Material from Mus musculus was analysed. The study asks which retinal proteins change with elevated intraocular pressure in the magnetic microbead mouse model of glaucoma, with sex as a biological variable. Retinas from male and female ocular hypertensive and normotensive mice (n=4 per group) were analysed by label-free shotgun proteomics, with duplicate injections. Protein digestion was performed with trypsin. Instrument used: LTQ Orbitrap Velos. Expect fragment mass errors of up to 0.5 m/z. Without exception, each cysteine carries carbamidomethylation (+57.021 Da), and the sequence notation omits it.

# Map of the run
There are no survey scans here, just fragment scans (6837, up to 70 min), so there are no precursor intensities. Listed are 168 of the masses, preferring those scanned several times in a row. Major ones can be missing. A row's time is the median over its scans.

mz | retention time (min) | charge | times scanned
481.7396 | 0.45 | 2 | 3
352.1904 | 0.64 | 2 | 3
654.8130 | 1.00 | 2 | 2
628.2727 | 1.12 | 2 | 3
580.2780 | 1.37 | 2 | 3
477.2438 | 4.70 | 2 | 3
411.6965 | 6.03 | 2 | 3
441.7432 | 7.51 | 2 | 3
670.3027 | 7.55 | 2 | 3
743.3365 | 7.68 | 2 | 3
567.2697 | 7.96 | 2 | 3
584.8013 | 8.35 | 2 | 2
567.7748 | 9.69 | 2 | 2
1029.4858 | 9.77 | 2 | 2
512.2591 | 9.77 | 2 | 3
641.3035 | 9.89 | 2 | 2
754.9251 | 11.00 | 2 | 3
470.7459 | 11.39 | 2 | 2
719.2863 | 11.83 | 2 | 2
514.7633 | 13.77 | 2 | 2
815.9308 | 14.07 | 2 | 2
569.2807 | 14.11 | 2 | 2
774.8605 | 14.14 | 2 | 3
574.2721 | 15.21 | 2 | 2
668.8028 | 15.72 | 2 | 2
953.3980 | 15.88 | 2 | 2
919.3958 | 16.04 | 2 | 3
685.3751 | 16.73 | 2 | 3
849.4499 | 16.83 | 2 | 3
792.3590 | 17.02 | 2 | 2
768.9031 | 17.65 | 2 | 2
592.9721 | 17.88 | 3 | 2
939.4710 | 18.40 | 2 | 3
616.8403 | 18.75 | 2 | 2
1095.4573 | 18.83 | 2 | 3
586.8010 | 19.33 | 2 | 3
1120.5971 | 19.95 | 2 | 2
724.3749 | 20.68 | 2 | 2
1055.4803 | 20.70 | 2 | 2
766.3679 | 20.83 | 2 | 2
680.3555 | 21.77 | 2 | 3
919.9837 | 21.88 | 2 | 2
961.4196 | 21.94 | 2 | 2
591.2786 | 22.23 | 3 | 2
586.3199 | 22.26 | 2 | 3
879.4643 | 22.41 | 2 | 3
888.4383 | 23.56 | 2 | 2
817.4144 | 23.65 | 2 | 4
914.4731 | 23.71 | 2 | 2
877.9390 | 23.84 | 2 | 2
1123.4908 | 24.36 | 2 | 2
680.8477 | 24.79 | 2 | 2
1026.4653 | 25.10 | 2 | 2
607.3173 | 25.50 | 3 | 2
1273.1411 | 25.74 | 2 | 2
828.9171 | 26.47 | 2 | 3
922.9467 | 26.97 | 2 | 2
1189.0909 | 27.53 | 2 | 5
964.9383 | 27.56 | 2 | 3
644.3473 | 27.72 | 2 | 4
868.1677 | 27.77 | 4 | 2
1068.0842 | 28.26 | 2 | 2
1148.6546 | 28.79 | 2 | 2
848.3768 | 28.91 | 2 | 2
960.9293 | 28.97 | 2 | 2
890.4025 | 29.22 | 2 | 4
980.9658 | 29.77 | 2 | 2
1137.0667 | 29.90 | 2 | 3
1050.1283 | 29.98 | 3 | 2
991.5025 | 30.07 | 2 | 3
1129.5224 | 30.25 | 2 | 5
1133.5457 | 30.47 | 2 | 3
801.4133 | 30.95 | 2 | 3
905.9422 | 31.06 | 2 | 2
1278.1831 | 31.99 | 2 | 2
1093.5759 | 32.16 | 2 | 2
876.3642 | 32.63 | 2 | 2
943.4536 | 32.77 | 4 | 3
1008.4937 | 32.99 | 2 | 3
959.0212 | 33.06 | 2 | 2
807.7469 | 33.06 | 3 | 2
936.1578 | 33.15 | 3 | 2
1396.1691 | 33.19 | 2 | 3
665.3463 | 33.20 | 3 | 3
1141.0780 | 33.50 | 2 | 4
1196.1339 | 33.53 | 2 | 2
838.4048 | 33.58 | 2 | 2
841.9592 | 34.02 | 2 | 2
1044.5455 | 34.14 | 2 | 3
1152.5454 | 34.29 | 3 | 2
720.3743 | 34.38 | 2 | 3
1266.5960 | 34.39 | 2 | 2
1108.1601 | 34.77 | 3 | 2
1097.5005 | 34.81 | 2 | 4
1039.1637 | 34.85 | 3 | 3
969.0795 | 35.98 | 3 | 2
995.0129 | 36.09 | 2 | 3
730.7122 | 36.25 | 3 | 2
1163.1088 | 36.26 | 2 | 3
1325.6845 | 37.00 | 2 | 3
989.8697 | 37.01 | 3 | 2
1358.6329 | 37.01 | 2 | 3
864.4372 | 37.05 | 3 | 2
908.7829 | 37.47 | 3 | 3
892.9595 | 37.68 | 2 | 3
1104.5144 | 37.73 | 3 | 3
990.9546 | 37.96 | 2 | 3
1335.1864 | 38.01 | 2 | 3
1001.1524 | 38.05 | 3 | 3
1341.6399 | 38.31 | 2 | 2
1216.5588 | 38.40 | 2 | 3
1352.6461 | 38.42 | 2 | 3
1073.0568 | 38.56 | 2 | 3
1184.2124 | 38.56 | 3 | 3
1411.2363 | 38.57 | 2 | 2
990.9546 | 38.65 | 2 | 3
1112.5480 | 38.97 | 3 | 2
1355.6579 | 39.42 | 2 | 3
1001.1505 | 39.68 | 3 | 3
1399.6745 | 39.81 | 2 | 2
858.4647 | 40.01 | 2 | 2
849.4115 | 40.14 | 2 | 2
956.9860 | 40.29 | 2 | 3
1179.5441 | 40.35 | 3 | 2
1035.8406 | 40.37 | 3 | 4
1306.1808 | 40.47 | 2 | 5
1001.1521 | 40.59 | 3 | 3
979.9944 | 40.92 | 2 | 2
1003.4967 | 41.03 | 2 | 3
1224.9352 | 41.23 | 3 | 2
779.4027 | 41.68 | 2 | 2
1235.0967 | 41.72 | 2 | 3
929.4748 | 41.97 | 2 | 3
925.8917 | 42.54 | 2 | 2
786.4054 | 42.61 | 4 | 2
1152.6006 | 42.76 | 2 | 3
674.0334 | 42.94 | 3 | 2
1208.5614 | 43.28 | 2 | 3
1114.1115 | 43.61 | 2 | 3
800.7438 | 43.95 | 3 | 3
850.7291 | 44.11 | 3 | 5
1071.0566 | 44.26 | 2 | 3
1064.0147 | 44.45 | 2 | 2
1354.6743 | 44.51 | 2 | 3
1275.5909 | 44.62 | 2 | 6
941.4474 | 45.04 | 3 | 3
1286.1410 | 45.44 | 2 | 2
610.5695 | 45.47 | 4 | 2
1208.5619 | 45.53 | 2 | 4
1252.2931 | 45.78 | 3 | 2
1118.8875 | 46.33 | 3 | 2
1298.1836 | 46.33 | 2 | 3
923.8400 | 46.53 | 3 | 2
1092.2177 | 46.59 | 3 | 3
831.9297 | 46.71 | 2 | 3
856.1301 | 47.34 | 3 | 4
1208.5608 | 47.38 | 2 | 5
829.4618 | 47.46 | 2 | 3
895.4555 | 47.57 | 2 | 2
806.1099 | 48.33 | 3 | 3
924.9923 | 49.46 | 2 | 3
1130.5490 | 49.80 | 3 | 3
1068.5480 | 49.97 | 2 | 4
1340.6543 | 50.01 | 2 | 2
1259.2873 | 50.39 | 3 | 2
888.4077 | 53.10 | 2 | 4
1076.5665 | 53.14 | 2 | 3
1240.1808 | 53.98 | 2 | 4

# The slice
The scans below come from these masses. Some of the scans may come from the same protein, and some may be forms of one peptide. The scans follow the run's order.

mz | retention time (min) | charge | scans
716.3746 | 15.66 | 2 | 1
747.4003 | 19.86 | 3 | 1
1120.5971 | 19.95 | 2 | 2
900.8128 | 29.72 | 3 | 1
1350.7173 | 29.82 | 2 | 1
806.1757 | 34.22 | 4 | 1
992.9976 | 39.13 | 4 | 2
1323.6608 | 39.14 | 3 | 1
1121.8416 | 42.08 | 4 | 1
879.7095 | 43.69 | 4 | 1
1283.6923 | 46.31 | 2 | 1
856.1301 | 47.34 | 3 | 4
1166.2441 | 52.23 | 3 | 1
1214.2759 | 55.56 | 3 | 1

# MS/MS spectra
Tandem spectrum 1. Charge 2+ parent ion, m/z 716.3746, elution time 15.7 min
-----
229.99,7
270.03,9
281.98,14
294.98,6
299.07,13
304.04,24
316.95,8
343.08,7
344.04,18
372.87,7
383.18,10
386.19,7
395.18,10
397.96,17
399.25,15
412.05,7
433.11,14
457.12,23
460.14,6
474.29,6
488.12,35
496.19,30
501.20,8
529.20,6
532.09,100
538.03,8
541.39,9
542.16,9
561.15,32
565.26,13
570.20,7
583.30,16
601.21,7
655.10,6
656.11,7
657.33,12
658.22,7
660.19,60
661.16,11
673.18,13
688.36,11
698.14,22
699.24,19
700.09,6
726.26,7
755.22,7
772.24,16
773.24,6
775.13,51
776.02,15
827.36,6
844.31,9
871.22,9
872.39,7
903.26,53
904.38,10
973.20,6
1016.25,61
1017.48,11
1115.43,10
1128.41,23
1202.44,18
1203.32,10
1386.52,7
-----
Ion assignments:
m/z 304.04: y2 +ER
m/z 433.11: y3 +E
m/z 561.15: y5 +GA
m/z 660.19: y6 +V
m/z 775.13: y7 +D
m/z 903.26: y8 +K
m/z 1016.25: y9 +L
m/z 1115.43: y10 +V
m/z 1202.44: y11 +S
m/z 229.99: b2 +TQ
m/z 316.95: b3 +S
m/z 529.20: b5 +VL
m/z 772.24: b7 +KD
m/z 871.22: b8 +V
m/z 1128.41: b11 +GAE
m/z 299.07: b3-H2O
m/z 397.96: b4-H2O
m/z 755.22: b7-NH3
m/z 501.20: a5
m/z 661.16: y6 isotope
m/z 773.24: b7 isotope
m/z 776.02: y7 isotope
m/z 904.38: y8 isotope
m/z 1203.32: y11 isotope
Top candidate: TQSVLKDVGAEER
Probability correct: 0.99
From: NADH dehydrogenase (Ubiquinone) flavoprotein 3 (Ndufv3, Q91WP8)

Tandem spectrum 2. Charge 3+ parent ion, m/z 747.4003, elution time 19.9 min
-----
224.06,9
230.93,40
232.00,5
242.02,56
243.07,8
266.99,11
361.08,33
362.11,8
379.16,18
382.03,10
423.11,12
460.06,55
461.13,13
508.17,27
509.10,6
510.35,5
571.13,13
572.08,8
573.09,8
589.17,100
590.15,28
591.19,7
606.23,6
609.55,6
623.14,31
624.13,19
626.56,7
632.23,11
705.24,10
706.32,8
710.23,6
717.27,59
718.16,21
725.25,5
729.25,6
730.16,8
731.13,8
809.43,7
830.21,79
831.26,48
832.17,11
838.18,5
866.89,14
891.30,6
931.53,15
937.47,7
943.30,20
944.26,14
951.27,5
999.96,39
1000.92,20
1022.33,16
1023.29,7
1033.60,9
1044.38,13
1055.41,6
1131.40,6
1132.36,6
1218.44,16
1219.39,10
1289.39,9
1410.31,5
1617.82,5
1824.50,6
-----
Ion assignments:
m/z 460.06: y4
m/z 230.93: y4^2+
m/z 589.17: y5 +E
m/z 717.27: y6 +K
m/z 830.21: y7 +I
m/z 943.30: y8 +I
m/z 1044.38: y9 +T
m/z 1131.40: y10 +S
m/z 1218.44: y11 +S
m/z 609.55: y11^2+
m/z 1289.39: y12 +A
m/z 1617.82: y15 +TNL
m/z 809.43: y15^2+
m/z 866.89: y16^2+ +D
m/z 931.53: y17^2+ +E
m/z 999.96: y18^2+ +H
m/z 242.02: b2 +IK
m/z 379.16: b3 +H
m/z 508.17: b4 +E
m/z 623.14: b5 +D
m/z 838.18: b7 +TN
m/z 951.27: b8 +L
m/z 1022.33: b9 +A
m/z 1410.31: b13
m/z 891.30: b16^2+ +IKE
m/z 1033.60: b19^2+ +GID
m/z 571.13: y5-H2O
m/z 224.06: b2-H2O
m/z 361.08: b3-H2O
m/z 606.23: b5-NH3
m/z 362.11: b3-H2O isotope
m/z 461.13: y4 isotope
m/z 509.10: b4 isotope
m/z 590.15: y5 isotope
m/z 718.16: y6 isotope
m/z 831.26: y7 isotope
m/z 944.26: y8 isotope
m/z 1023.29: b9 isotope
m/z 1219.39: y11 isotope
Top candidate: IKHEDTNLASSTIIKEGIDR
Probability correct: 0.99
From: S-arrestin (Sag, P20443)

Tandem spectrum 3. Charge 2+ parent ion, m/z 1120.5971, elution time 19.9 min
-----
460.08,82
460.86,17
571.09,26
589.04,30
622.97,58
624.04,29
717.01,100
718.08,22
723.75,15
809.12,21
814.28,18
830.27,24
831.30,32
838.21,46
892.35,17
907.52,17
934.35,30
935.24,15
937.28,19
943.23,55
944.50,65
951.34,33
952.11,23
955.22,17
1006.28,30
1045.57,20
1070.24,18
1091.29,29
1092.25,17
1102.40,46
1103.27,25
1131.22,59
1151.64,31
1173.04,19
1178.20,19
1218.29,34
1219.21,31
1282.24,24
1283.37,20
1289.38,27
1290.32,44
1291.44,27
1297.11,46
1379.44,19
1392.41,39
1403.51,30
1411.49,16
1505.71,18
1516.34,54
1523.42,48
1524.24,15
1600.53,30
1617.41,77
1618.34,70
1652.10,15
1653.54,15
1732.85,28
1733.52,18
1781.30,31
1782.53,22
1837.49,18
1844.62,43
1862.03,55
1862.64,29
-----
Same neutral mass as scan 2, in a different charge state and at about the same time. Recurring here: that scan's y6, y7, y8, y10, y11, y12, y15 and y15^2+.
Ion assignments:
m/z 460.08: y4
m/z 589.04: y5 +E
m/z 717.01: y6 +K
m/z 830.27: y7 +I
m/z 943.23: y8 +I
m/z 1131.22: y10 +ST
m/z 1218.29: y11 +S
m/z 1289.38: y12 +A
m/z 1516.34: y14 +NL
m/z 1617.41: y15 +T
m/z 809.12: y15^2+
m/z 622.97: b5
m/z 838.21: b7 +TN
m/z 951.34: b8 +L
m/z 1523.42: b14
m/z 1837.49: b17 +KEG
m/z 571.09: y5-H2O
m/z 1600.53: y15-NH3
m/z 1091.29: b10-H2O
m/z 1178.20: b11-H2O
m/z 1392.41: b13-H2O
m/z 624.04: b5 isotope
m/z 718.08: y6 isotope
m/z 1219.21: y11 isotope
m/z 1524.24: b14 isotope
m/z 1618.34: y15 isotope
Top candidate: IKHEDTNLASSTIIKEGIDR
Probability correct: 0.99
From: S-arrestin (Sag, P20443)

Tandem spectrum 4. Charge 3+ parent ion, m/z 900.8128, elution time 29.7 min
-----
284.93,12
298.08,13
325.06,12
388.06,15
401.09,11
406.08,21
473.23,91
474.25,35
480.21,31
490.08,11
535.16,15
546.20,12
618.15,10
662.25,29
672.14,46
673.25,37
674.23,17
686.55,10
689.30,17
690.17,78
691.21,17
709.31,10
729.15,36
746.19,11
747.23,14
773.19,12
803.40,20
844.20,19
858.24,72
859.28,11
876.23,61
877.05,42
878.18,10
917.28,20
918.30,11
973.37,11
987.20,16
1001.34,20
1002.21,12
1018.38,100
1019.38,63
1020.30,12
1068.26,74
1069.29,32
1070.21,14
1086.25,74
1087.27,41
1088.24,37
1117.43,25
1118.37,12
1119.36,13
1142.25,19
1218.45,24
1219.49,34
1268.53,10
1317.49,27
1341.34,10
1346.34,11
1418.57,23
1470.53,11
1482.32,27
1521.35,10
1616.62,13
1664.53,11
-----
Ion assignments:
m/z 473.23: y4
m/z 689.30: y6 +TD
m/z 803.40: y7 +N
m/z 917.28: y8 +N
m/z 1018.38: y9 +T
m/z 1117.43: y10 +V
m/z 1218.45: y11 +T
m/z 1317.49: y12 +V
m/z 1418.57: y13 +T
m/z 406.08: b3 +EIY
m/z 690.17: b5 +FH
m/z 747.23: b6 +G
m/z 876.23: b7 +E
m/z 973.37: b8 +P
m/z 1086.25: b9 +I
m/z 1001.34: y9-NH3
m/z 388.06: b3-H2O
m/z 672.14: b5-H2O
m/z 729.15: b6-H2O
m/z 858.24: b7-H2O
m/z 1068.26: b9-H2O
m/z 1268.53: b23-H2O^2+
m/z 1219.49: b22-H2O^2+ or b22-NH3^2+
m/z 474.25: y4 isotope
m/z 691.21: b5 isotope
m/z 859.28: b7-H2O isotope
m/z 877.05: b7 isotope
m/z 918.30: y8 isotope
m/z 1002.21: y9-NH3 isotope
m/z 1019.38: y9 isotope
m/z 1069.29: b9-H2O isotope
m/z 1087.27: b9 isotope
m/z 1118.37: y10 isotope
Top candidate: EIYFHGEPIPVTVTVTNNTDKVVK
Probability correct: 0.99
From: S-arrestin (Sag, P20443)

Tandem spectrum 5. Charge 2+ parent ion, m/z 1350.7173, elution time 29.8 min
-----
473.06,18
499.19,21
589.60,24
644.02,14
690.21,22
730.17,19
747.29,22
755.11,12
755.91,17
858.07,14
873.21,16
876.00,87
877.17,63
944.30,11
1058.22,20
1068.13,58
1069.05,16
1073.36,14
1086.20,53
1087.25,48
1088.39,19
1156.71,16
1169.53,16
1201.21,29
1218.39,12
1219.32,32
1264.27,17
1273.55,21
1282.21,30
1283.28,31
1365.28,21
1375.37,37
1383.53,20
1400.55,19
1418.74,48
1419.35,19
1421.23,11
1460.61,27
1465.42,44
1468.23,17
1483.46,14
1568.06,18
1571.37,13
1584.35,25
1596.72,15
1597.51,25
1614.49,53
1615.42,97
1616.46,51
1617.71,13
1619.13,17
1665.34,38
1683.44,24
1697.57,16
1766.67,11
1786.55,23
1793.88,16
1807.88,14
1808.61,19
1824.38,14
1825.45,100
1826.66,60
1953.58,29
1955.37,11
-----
Same neutral mass as scan 4, at another charge and at about the same time. Recurring here: scan 4's b5, b7, b9, y4, y11 and y13.
Ion assignments:
m/z 473.06: y4
m/z 1218.39: y11
m/z 1418.74: y13 +TV
m/z 1614.49: y15 +PV
m/z 690.21: b5
m/z 876.00: b7 +GE
m/z 1086.20: b9 +PI
m/z 1282.21: b11 +PV
m/z 1383.53: b12 +T
m/z 1400.55: y13-H2O
m/z 1597.51: y15-NH3
m/z 858.07: b7-H2O
m/z 1068.13: b9-H2O
m/z 1264.27: b11-H2O
m/z 1365.28: b12-H2O
m/z 1058.22: a9
m/z 877.17: b7 isotope
m/z 1069.05: b9-H2O isotope
Top candidate: EIYFHGEPIPVTVTVTNNTDKVVK
Probability correct: 0.90
From: S-arrestin (Sag, P20443)

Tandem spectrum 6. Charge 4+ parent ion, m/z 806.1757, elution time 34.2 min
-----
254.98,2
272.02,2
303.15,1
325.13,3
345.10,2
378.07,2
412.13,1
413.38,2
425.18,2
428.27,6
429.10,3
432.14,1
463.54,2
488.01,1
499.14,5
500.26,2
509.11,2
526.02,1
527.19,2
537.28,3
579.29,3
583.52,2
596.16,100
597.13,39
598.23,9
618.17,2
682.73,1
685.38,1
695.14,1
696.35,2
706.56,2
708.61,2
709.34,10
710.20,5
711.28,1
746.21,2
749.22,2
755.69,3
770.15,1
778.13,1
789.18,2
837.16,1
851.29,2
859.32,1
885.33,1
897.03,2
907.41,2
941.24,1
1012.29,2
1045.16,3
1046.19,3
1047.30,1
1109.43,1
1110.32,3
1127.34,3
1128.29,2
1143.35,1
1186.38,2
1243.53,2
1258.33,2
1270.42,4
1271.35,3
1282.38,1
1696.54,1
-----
Ion assignments:
m/z 272.02: y2 +PR
m/z 428.27: y4 +GV
m/z 499.14: y5 +A
m/z 596.16: y6 +P
m/z 709.34: y7 +I
m/z 746.21: b7
m/z 1270.42: b12
m/z 1012.29: b10-NH3
m/z 429.10: y4 isotope
m/z 500.26: y5 isotope
m/z 597.13: y6 isotope
m/z 710.20: y7 isotope
m/z 1271.35: b12 isotope
Top candidate: ANVKGYLGPEQLPDCLKGCDVVVIPAGVPR
Probability correct: 0.90
From: Malate dehydrogenase, mitochondrial (Mdh2, P08249)

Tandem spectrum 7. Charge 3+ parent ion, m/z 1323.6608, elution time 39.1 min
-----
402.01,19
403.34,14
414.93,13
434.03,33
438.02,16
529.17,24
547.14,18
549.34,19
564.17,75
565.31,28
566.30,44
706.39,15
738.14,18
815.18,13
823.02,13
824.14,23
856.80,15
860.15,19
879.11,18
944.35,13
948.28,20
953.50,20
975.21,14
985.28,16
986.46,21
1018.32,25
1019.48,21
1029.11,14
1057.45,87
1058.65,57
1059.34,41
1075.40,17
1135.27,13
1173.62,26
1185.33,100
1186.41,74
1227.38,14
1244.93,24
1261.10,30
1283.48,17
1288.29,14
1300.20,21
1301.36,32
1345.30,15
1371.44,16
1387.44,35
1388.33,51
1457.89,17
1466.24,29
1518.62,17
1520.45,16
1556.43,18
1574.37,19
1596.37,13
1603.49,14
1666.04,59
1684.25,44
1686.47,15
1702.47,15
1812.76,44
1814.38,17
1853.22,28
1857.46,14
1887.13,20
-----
Ion assignments:
m/z 434.03: y4
m/z 1057.45: y10
m/z 1387.44: y13 +SDK
m/z 1518.62: y14 +M
m/z 1812.76: y16 +FF
m/z 564.17: b5
m/z 1018.32: b9
m/z 1075.40: b10 +G
m/z 547.14: b5-NH3
m/z 1666.04: b30-H2O^2+
m/z 529.17: y10^2+ or b10-H2O^2+
m/z 1283.48: b12-NH3 or y12-NH3
m/z 565.31: b5 isotope
m/z 1019.48: b9 isotope
m/z 1058.65: y10 isotope
Top candidate: KVQHAPPEMGPQPSAEASWQFFMSDKPLNLSVSLSK
Probability correct: 0.90
From: S-arrestin (Sag, P20443)

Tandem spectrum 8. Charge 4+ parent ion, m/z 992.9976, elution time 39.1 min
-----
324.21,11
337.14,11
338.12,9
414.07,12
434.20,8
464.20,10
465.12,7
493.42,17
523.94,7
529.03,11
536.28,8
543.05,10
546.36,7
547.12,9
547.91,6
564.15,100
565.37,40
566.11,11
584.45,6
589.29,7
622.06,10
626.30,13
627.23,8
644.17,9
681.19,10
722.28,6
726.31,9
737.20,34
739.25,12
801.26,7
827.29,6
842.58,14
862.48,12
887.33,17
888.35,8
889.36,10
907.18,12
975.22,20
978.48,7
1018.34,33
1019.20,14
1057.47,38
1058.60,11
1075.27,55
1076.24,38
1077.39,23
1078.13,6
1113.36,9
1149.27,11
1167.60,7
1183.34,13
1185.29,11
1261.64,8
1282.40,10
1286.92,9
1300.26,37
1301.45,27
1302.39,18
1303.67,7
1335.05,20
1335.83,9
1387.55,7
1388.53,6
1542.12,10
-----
Same neutral mass as scan 7, in a different charge state and at about the same time. Shared peaks include scan 7's b5, b9, b10, y4, y10 and y13.
Ion assignments:
m/z 434.20: y4
m/z 1057.47: y10
m/z 1387.55: y13 +SDK
m/z 907.18: y16^2+ +FFM
m/z 1286.92: y23^2+
m/z 1542.12: y28^2+
m/z 564.15: b5
m/z 887.33: b8 +PPE
m/z 1018.34: b9 +M
m/z 1075.27: b10 +G
m/z 1167.60: y11-H2O
m/z 547.12: b5-NH3
m/z 644.17: b6-NH3
m/z 536.28: a5
m/z 1282.40: b12-H2O or b23-H2O^2+
m/z 1300.26: b12 or y12
m/z 1335.05: y24^2+ or b24^2+
m/z 888.35: b8 isotope
m/z 1019.20: b9 isotope
m/z 1058.60: y10 isotope
m/z 1076.24: b10 isotope
m/z 1388.53: y13 isotope
Top candidate: KVQHAPPEMGPQPSAEASWQFFMSDKPLNLSVSLSK
Probability correct: 0.90
From: S-arrestin (Sag, P20443)

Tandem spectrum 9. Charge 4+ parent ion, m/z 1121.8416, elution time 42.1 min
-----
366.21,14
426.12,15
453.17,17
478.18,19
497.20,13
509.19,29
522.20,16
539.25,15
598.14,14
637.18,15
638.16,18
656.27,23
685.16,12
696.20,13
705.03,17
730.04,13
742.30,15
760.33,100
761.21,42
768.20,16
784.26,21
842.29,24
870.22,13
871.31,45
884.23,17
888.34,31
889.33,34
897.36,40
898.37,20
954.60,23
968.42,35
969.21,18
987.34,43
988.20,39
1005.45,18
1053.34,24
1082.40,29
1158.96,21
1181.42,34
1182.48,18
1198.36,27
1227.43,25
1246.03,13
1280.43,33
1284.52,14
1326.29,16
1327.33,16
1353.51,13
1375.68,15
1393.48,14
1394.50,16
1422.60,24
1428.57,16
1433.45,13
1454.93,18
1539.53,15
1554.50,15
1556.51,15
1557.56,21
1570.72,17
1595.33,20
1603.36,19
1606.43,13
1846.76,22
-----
Ion assignments:
m/z 760.33: y7
m/z 888.34: y8 +Q
m/z 987.34: y9 +V
m/z 656.27: b6
m/z 784.26: b7 +Q
m/z 897.36: b8 +I
m/z 968.42: b9 +A
m/z 1082.40: b10 +N
m/z 1181.42: b11 +V
m/z 1280.43: b12 +V
m/z 889.33: b24^3+
m/z 1556.51: b28^2+
m/z 742.30: y7-H2O
m/z 870.22: y8-H2O
m/z 871.31: y8-NH3
m/z 509.19: b5-H2O
m/z 638.16: b6-H2O
m/z 1375.68: b13-H2O
m/z 761.21: y7 isotope
m/z 898.37: b8 isotope
m/z 1182.48: b11 isotope
Top candidate: IKVSVEQIANVVLYSSDYYVKPVASEETQEKVQPNSTLTK
Probability correct: 0.90
From: S-arrestin (Sag, P20443)

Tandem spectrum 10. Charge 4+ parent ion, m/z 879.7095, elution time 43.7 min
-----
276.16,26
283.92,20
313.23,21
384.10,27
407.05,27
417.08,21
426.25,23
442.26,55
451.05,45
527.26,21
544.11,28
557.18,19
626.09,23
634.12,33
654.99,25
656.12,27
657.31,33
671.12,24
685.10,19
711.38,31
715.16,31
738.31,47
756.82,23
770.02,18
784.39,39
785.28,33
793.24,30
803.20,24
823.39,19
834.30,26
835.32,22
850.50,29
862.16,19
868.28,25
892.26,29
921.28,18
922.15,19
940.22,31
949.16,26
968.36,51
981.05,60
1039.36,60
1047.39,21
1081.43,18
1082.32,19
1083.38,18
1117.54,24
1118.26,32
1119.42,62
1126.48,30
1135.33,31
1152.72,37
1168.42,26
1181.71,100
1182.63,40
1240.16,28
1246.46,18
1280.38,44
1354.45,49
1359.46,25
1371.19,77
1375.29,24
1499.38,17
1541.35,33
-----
Relative to scan 9, this peptide measures about 968.53 Da lighter. The peaks in common include scan 9's b6, b7, b9, b10, b11 and b12.
Ion assignments:
m/z 276.16: y2 +EK
m/z 634.12: y5 +ETQ
m/z 921.28: y8 +ASE
m/z 1117.54: y10 +PV
m/z 1118.26: y19^2+
m/z 1168.42: y20^2+ +V
m/z 527.26: b5
m/z 656.12: b6 +E
m/z 784.39: b7 +Q
m/z 968.36: b9 +IA
m/z 1082.32: b10 +N
m/z 1181.71: b11 +V
m/z 1280.38: b12 +V
m/z 313.23: a3
m/z 1182.63: b11 isotope
Top candidate: IKVSVEQIANVVLYSSDYYVKPVASEETQEK
Probability correct: 0.90
From: S-arrestin (Sag, P20443)

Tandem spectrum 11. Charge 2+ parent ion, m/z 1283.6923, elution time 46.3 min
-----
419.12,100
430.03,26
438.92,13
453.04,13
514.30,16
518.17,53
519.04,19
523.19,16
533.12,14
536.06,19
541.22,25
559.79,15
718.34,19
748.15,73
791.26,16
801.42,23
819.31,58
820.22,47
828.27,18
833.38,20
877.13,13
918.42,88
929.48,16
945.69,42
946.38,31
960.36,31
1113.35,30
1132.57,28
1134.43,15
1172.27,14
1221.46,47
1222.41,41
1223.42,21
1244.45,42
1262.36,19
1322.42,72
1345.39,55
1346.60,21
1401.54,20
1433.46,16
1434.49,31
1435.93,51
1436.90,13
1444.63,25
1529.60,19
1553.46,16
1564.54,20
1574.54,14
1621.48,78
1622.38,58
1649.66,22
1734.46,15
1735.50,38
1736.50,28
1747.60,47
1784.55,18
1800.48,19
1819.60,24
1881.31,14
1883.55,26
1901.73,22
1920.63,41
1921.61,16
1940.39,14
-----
Ion assignments:
m/z 419.12: y3 +PFR
m/z 518.17: y4 +V
m/z 748.15: y6 +TE
m/z 819.31: y7 +A
m/z 918.42: y8 +V
m/z 1134.43: y10 +SE
m/z 1221.46: y11 +S
m/z 1322.42: y12 +T
m/z 1435.93: y13 +L
m/z 718.34: y13^2+
m/z 1564.54: y14 +E
m/z 1621.48: y15 +G
m/z 541.22: b5
m/z 945.69: b9
m/z 1244.45: b12 +GEL
m/z 1345.39: b13 +T
m/z 1747.60: b17
m/z 960.36: b19^2+ +AT
m/z 801.42: y7-H2O
m/z 523.19: b5-H2O
m/z 1113.35: b11-H2O or y21^2+
m/z 519.04: y4 isotope
m/z 1222.41: y11 isotope
m/z 1436.90: y13 isotope
m/z 1622.38: y15 isotope
Top candidate: VKLTVSGFLGELTSSEVATEVPFR
Probability correct: 0.99
From: S-arrestin (Sag, P20443)

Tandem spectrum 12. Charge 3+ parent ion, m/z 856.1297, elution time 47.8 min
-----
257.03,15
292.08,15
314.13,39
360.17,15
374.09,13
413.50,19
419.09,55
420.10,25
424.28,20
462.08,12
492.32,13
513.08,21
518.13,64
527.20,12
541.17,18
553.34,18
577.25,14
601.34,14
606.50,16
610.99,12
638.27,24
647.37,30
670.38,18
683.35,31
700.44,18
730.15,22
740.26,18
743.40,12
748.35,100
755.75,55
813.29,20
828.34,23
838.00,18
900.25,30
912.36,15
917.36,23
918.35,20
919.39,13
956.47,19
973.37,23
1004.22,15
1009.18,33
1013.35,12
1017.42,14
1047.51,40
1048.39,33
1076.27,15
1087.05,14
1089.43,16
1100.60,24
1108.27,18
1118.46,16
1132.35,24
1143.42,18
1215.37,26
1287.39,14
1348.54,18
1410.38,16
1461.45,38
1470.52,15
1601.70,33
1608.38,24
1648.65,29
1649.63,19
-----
Same neutral mass as scan 11, in a different charge state, but 2 min later. Recurring here: scan 11's b5, y3, y4 and y6.
Ion assignments:
m/z 419.09: y3 +PFR
m/z 518.13: y4 +V
m/z 647.37: y5 +E
m/z 748.35: y6 +T
m/z 1047.51: y9 +EVA
m/z 1013.35: y19^2+
m/z 541.17: b5
m/z 1648.65: b16
m/z 424.28: b4-H2O
m/z 1048.39: y9 isotope
m/z 1649.63: b16 isotope
Top candidate: VKLTVSGFLGELTSSEVATEVPFR
Probability correct: 0.90
From: S-arrestin (Sag, P20443)

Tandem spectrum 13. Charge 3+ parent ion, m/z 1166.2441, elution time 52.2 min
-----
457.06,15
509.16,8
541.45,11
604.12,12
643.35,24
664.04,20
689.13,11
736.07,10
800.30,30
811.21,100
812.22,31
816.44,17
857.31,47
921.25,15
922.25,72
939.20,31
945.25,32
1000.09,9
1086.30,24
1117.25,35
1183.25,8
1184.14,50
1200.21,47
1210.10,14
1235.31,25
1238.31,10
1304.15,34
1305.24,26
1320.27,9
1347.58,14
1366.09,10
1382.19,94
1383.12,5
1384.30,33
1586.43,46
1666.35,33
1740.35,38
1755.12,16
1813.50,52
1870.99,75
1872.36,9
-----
Ion assignments:
m/z 643.35: y6
m/z 811.21: y8 +PA
m/z 939.20: y9 +Q
m/z 1183.25: y11 +ML
m/z 1238.31: y22^2+
m/z 664.04: b6
m/z 1235.31: b11
m/z 921.25: y9-H2O
m/z 922.25: y9-NH3
m/z 812.22: y8 isotope
Top candidate: LGDNTYPFLLTFPDYLPCSVMLQPAPQDVGK
Probability correct: 0.90
From: S-arrestin (Sag, P20443)

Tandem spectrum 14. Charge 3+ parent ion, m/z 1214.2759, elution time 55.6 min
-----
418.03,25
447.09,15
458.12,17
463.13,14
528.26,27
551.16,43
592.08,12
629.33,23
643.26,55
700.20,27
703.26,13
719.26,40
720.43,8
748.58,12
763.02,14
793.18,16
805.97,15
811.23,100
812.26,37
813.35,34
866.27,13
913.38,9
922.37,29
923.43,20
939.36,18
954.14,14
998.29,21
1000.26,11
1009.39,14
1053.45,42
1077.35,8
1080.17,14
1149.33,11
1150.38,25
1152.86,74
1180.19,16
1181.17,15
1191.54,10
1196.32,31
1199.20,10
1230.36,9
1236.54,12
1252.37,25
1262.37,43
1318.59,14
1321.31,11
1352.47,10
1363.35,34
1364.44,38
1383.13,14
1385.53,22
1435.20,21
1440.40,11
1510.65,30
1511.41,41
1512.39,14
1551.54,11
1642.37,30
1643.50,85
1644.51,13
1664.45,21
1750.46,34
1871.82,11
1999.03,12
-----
Against scan 13, the neutral mass is about 144.10 Da heavier. Recurring here: that scan's y6, y8 and y9.
Ion assignments:
m/z 418.03: y4
m/z 643.26: y6 +PQ
m/z 811.23: y8 +PA
m/z 939.36: y9 +Q
m/z 1199.20: y11 +M(ox)L
m/z 1385.53: y13 +SV
m/z 1642.37: y15 +PC
m/z 629.33: b6
m/z 1149.33: b10
m/z 1262.37: b11 +L
m/z 1363.35: b12 +T
m/z 1510.65: b13 +F
m/z 1999.03: b17
m/z 1000.26: b17^2+
m/z 793.18: y8-H2O
m/z 922.37: y9-NH3
m/z 528.26: b5 or y5-H2O
m/z 812.26: y8 isotope
m/z 923.43: y9-NH3 isotope
Top candidate: KLGDNTYPFLLTFPDYLPCSVM(ox)LQPAPQDVGK
Probability correct: 0.90
From: S-arrestin (Sag, P20443)

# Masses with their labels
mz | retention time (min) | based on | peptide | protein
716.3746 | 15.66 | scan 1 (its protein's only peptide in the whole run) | TQSVLKDVGAEER | Ndufv3 (rests on one peptide)
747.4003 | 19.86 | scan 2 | IKHEDTNLASSTIIKEGIDR | Sag
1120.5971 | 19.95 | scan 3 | IKHEDTNLASSTIIKEGIDR | Sag
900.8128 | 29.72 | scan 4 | EIYFHGEPIPVTVTVTNNTDKVVK | Sag
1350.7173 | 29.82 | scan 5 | EIYFHGEPIPVTVTVTNNTDKVVK | Sag
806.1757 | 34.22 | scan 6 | ANVKGYLGPEQLPDCLKGCDVVVIPAGVPR | Mdh2
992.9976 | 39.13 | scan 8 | KVQHAPPEMGPQPSAEASWQFFMSDKPLNLSVSLSK | Sag
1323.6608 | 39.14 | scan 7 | KVQHAPPEMGPQPSAEASWQFFMSDKPLNLSVSLSK | Sag
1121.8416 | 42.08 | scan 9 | IKVSVEQIANVVLYSSDYYVKPVASEETQEKVQPNSTLTK | Sag
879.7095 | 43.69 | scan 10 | IKVSVEQIANVVLYSSDYYVKPVASEETQEK | Sag
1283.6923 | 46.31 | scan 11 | VKLTVSGFLGELTSSEVATEVPFR | Sag
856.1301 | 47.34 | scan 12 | VKLTVSGFLGELTSSEVATEVPFR | Sag
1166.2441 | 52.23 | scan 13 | LGDNTYPFLLTFPDYLPCSVMLQPAPQDVGK | Sag
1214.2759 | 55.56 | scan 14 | KLGDNTYPFLLTFPDYLPCSVM(ox)LQPAPQDVGK | Sag

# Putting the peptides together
- Scans 2, 3, 4, 5, 7, 8, 9, 10, 11, 12, 13 and 14: 8 peptides of S-arrestin (Sag, P20443). These scans cover residues 111-142, 177-236, 238-277, 300-319 and 332-355 of its 403 residues.